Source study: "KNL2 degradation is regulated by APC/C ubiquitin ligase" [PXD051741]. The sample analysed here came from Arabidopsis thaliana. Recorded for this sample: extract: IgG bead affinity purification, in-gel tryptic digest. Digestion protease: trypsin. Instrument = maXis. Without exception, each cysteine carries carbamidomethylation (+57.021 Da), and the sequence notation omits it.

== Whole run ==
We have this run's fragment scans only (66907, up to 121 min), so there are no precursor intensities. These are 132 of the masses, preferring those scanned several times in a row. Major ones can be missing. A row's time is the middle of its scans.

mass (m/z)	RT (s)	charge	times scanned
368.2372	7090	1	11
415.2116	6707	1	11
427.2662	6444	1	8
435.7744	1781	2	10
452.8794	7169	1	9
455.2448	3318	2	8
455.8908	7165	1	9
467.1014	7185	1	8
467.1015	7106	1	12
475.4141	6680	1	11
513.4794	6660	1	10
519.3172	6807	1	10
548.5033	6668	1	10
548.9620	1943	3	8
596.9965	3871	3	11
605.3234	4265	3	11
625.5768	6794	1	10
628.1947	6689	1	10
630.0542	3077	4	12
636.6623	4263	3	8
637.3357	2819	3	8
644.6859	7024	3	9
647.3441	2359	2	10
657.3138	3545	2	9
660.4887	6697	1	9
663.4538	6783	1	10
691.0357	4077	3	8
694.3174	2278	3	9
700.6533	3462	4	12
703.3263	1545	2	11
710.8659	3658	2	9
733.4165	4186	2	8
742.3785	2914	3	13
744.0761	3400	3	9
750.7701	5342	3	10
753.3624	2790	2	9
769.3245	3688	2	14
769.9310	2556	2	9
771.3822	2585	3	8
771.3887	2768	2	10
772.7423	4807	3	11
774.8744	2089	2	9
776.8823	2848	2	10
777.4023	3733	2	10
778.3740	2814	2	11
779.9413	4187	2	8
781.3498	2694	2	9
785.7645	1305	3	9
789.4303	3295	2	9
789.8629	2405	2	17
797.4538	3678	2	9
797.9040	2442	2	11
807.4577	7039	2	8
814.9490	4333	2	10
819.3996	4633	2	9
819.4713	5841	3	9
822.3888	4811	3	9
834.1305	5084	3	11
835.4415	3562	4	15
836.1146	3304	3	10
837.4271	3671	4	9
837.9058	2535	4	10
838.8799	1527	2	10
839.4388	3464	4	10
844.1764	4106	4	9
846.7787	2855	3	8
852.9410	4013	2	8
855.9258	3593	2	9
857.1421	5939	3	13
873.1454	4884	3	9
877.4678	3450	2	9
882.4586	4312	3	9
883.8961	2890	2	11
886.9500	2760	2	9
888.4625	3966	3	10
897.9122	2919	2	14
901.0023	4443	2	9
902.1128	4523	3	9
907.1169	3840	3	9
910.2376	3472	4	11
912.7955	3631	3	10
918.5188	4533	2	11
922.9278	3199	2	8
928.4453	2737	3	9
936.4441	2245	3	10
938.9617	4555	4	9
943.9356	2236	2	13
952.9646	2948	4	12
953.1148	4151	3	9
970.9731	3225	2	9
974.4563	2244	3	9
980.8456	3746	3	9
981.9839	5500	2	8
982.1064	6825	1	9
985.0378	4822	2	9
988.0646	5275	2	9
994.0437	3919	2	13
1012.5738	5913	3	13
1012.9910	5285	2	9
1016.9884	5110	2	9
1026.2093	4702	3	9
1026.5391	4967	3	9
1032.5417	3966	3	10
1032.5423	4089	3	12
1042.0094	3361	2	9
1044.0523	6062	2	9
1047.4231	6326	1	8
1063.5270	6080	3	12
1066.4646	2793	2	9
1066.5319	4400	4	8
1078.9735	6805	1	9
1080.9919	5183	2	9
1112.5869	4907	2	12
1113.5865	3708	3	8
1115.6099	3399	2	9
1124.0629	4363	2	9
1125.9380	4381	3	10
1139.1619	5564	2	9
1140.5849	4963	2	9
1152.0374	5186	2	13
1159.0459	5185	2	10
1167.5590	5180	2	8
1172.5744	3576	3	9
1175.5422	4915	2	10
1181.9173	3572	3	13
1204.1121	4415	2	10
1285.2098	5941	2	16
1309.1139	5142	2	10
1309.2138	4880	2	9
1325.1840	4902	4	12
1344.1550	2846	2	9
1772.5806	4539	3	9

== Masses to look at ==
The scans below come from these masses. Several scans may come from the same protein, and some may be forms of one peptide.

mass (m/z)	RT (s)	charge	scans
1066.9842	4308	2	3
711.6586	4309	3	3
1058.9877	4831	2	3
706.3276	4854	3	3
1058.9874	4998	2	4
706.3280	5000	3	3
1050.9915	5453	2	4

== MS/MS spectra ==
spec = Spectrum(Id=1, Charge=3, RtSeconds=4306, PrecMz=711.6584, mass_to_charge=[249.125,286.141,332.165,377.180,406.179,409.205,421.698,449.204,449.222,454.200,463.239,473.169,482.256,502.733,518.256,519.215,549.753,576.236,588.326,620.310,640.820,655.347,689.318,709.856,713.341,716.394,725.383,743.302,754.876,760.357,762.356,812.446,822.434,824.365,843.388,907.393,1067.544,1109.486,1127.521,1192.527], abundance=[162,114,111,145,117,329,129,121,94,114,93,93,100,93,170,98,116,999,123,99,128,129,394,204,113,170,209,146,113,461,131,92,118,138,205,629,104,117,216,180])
Best candidate: EFFATM[Oxidation]VVDAVM[Oxidation]AIGNDDR, probability 0.90
Source protein: T-complex protein 1 subunit eta (CCT7, Q9SF16)
Ions assigned: 249.13 [a2]; 286.14 [int(VDA)]; 332.17 [int(M[Oxidation]AI)]; 406.18 [b3-H2O]; 454.20 [y8²⁺]; 519.22 [y4]; 576.24 [y5]; 689.32 [y6]; 743.30 [b6]; 760.36 [y7]; 824.37 [b7-H2O]; 907.39 [y8]; 1109.49 [b10-H2O]; 1192.53 [y11]

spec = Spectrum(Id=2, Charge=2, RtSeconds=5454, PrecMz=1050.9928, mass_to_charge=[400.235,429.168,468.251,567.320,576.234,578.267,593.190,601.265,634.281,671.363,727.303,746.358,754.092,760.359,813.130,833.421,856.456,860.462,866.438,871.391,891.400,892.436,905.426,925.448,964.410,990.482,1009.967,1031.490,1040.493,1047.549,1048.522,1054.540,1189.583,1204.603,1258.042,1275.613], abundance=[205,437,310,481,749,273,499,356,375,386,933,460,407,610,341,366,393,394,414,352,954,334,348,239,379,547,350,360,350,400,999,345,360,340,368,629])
Best candidate: EFFATMVVDAVMAIGNDDR, probability 0.90
Source protein: T-complex protein 1 subunit eta (CCT7, Q9SF16)
Ions assigned: 576.23 [y5]; 578.27 [b5-H2O]; 727.30 [b6]; 760.36 [y7]; 891.40 [y8]; 925.45 [b8]; 990.48 [y9]; 1040.49 [b9]; 1275.61 [y12]

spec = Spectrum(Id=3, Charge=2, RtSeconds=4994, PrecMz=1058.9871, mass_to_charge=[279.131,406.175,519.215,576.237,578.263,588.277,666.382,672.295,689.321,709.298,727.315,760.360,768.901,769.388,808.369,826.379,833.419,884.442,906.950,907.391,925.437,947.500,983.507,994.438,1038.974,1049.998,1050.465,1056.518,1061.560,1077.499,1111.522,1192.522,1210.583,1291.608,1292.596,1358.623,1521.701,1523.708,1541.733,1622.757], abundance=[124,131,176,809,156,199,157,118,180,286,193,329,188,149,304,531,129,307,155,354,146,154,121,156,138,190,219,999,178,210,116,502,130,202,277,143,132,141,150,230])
Compared with scan 1, this peptide measures about 15.99 Da lighter. Shared peaks include scan 1's y4, y5, y6, y7, y8 and y11. Moved by the same mass: that scan's b6 to 727.32.
Best candidate: EFFATMVVDAVM[Oxidation]AIGNDDR, probability 0.99
Source protein: T-complex protein 1 subunit eta (CCT7, Q9SF16)
Ions assigned: 406.18 [b3-H2O]; 519.22 [y4]; 576.24 [y5]; 578.26 [b5-H2O]; 672.30 [y6-NH3]; 689.32 [y6]; 709.30 [b6-H2O]; 727.32 [b6]; 760.36 [y7]; 808.37 [b7-H2O]; 826.38 [b7]; 907.39 [y8]; 925.44 [b8]; 1050.00 [prec-H2O²⁺]; 1050.47 [prec-NH3²⁺]; 1077.50 [y10]; 1111.52 [b10]; 1192.52 [y11]; 1210.58 [b11]; 1291.61 [y12]; 1521.70 [y14]; 1523.71 [b14-H2O]; 1541.73 [b14]; 1622.76 [y15]

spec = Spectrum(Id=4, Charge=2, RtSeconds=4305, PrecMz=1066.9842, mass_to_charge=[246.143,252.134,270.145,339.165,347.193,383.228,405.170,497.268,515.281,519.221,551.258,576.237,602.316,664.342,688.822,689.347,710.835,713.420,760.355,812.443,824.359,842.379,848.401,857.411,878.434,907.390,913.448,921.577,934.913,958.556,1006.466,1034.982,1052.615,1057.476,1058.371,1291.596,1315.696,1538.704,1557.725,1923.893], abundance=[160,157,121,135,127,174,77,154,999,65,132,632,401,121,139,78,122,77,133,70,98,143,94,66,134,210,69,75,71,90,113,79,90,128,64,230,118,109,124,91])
Same neutral mass as scan 1, in a different charge state and at about the same time. The peaks in common include that scan's y4, y5, y7 and y8.
Best candidate: EFFATM[Oxidation]VVDAVM[Oxidation]AIGNDDR, probability 0.90
Source protein: T-complex protein 1 subunit eta (CCT7, Q9SF16)
Ions assigned: 405.17 [y3]; 519.22 [y4]; 576.24 [y5]; 760.36 [y7]; 824.36 [b7-H2O]; 842.38 [b7]; 907.39 [y8]; 1006.47 [y9]; 1034.98 [prec-CH4SO²⁺]; 1291.60 [y12]; 1557.73 [b14]

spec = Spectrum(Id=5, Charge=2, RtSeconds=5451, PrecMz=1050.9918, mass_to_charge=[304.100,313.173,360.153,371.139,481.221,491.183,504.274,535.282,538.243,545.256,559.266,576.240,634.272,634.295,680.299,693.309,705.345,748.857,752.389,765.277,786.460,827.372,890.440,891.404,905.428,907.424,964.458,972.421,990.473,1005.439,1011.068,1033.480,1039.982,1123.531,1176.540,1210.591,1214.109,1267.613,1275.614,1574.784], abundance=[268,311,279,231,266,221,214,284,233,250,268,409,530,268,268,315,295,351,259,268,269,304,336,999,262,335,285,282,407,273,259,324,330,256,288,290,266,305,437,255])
The same precursor as scan 2 and at about the same time. Recurring here: scan 2's y5, y8, y9 and y12.
Best candidate: EFFATMVVDAVMAIGNDDR, probability 0.90
Source protein: T-complex protein 1 subunit eta (CCT7, Q9SF16)
Ions assigned: 576.24 [y5]; 891.40 [y8]; 990.47 [y9]; 1176.54 [y11]; 1210.59 [b11]; 1275.61 [y12]

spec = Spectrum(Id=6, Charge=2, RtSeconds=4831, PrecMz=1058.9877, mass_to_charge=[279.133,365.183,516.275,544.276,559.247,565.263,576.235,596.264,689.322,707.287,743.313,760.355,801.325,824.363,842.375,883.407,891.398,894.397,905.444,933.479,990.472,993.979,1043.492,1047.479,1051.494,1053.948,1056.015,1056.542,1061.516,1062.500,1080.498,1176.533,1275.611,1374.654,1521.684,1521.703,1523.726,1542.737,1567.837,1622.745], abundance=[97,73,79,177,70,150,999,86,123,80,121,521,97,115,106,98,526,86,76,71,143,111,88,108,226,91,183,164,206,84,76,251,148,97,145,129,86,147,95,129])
The same precursor as scan 3, but 3 min earlier. A modification may sit on another residue here, which would move the fragments between the two sites. The peaks in common include scan 3's y5, y6, y7, y14 and y15.
Best candidate: EFFATM[Oxidation]VVDAVMAIGNDDR, probability 0.99
Source protein: T-complex protein 1 subunit eta (CCT7, Q9SF16)
Ions assigned: 576.24 [y5]; 596.26 [b5]; 689.32 [y6]; 743.31 [b6]; 760.36 [y7]; 824.36 [b7-H2O]; 842.38 [b7]; 891.40 [y8]; 990.47 [y9]; 1043.49 [y10-H2O]; 1061.52 [y10]; 1176.53 [y11]; 1275.61 [y12]; 1374.65 [y13]; 1521.70 [y14]; 1523.73 [b14-H2O]; 1622.75 [y15]

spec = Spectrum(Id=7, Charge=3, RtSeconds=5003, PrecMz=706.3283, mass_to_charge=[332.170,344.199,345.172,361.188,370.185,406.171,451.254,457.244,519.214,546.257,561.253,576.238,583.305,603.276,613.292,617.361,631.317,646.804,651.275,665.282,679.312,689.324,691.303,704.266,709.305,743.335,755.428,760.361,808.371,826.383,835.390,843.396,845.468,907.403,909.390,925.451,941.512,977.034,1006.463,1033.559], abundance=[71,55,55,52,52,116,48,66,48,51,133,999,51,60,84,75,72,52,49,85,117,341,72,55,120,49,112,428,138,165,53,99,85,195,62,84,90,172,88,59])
The same neutral mass as scan 6, in a different charge state, but 3 min later. A modification may sit on another residue here, which would move the fragments between the two sites. Recurring here: that scan's y5, y6 and y7.
Best candidate: EFFATMVVDAVM[Oxidation]AIGNDDR, probability 0.90
Source protein: T-complex protein 1 subunit eta (CCT7, Q9SF16)
Ions assigned: 519.21 [y4]; 576.24 [y5]; 689.32 [y6]; 709.31 [b6-H2O]; 743.34 [y7-NH3]; 760.36 [y7]; 808.37 [b7-H2O]; 826.38 [b7]; 843.40 [y8-CH4SO]; 907.40 [y8]; 925.45 [b8]; 1006.46 [y9]

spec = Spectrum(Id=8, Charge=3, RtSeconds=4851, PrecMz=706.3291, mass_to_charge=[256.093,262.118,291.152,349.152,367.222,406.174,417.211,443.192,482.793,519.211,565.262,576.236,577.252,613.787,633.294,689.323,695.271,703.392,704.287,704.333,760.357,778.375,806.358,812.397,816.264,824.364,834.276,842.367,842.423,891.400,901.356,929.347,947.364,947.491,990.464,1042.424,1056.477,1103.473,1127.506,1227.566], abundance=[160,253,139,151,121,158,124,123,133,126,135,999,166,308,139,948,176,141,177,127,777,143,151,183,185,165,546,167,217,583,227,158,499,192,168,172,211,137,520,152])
Same precursor as scan 7, but 3 min earlier. A modification may sit on another residue here, which would move the fragments between the two sites. Recurring here: that scan's y4, y5, y6 and y7.
Best candidate: EFFATM[Oxidation]VVDAVMAIGNDDR, probability 0.90
Source protein: T-complex protein 1 subunit eta (CCT7, Q9SF16)
Ions assigned: 406.17 [b3-H2O]; 519.21 [y4]; 565.26 [y16³⁺]; 576.24 [y5]; 689.32 [y6]; 760.36 [y7]; 778.38 [b7-CH4SO]; 824.36 [b7-H2O]; 842.37 [b7]; 891.40 [y8]; 990.46 [y9]; 1056.48 [b9]; 1127.51 [b10]

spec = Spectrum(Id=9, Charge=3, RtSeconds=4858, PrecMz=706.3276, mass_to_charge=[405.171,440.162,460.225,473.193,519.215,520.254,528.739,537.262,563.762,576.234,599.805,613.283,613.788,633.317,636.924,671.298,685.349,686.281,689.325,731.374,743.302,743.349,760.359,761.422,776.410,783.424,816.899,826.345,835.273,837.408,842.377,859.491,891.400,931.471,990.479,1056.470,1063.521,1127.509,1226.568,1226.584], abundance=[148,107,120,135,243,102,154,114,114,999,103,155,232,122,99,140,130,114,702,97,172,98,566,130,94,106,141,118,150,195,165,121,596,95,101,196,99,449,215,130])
Same neutral mass as scan 6, at another charge and at about the same time. Recurring here: scan 6's b6, b7, y5, y6, y7, y8 and y9.
Best candidate: EFFATM[Oxidation]VVDAVMAIGNDDR, probability 0.99
Source protein: T-complex protein 1 subunit eta (CCT7, Q9SF16)
Ions assigned: 405.17 [y3]; 519.22 [y4]; 576.23 [y5]; 671.30 [y6-H2O]; 689.33 [y6]; 743.30 [b6]; 760.36 [y7]; 842.38 [b7]; 891.40 [y8]; 990.48 [y9]; 1056.47 [b9]; 1127.51 [b10]; 1226.58 [b11]

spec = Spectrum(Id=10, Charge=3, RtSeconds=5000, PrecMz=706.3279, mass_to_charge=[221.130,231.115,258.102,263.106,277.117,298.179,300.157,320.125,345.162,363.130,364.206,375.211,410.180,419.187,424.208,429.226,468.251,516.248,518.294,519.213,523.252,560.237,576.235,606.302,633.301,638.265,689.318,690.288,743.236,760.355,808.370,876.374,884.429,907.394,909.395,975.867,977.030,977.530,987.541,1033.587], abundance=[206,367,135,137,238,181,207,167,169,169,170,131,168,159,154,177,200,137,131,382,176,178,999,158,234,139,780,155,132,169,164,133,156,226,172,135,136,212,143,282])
Same precursor as scan 9, but 2 min later. A modification may sit on another residue here, which would move the fragments between the two sites. Recurring here: that scan's y4, y5, y6 and y7.
Best candidate: EFFATMVVDAVM[Oxidation]AIGNDDR, probability 0.90
Source protein: T-complex protein 1 subunit eta (CCT7, Q9SF16)
Ions assigned: 277.12 [b2]; 345.16 [y6²⁺]; 519.21 [y4]; 576.24 [y5]; 689.32 [y6]; 760.36 [y7]; 808.37 [b7-H2O]; 907.39 [y8]

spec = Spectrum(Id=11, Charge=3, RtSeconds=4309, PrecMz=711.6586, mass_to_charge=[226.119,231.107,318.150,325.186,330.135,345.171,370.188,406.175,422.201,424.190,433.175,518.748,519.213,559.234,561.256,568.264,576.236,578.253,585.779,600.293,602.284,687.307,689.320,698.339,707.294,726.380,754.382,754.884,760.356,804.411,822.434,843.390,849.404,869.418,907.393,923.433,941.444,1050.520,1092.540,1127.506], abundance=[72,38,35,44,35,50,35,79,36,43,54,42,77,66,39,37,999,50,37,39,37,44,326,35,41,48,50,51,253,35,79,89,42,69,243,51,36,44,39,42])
Same neutral mass as scan 4, at another charge and at about the same time. Shared peaks include scan 4's y4, y5, y7 and y8.
Best candidate: EFFATM[Oxidation]VVDAVM[Oxidation]AIGNDDR, probability 0.90
Source protein: T-complex protein 1 subunit eta (CCT7, Q9SF16)
Ions assigned: 318.15 [int(AVM[Oxidation])]; 406.18 [b3-H2O]; 424.19 [b3]; 433.18 [int(DAVM[Oxidation])]; 519.21 [y4]; 576.24 [y5]; 689.32 [y6]; 760.36 [y7]; 843.39 [y8-CH4SO]; 907.39 [y8]; 923.43 [b8-H2O]; 941.44 [b8]; 1127.51 [b10]

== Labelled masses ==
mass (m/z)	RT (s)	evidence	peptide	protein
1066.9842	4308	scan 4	EFFATM[Oxidation]VVDAVM[Oxidation]AIGNDDR	CCT7
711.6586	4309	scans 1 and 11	EFFATM[Oxidation]VVDAVM[Oxidation]AIGNDDR	CCT7
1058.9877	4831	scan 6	EFFATM[Oxidation]VVDAVMAIGNDDR	CCT7
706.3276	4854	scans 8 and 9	EFFATM[Oxidation]VVDAVMAIGNDDR	CCT7
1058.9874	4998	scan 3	EFFATMVVDAVM[Oxidation]AIGNDDR	CCT7
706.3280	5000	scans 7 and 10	EFFATMVVDAVM[Oxidation]AIGNDDR	CCT7
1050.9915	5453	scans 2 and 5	EFFATMVVDAVMAIGNDDR	CCT7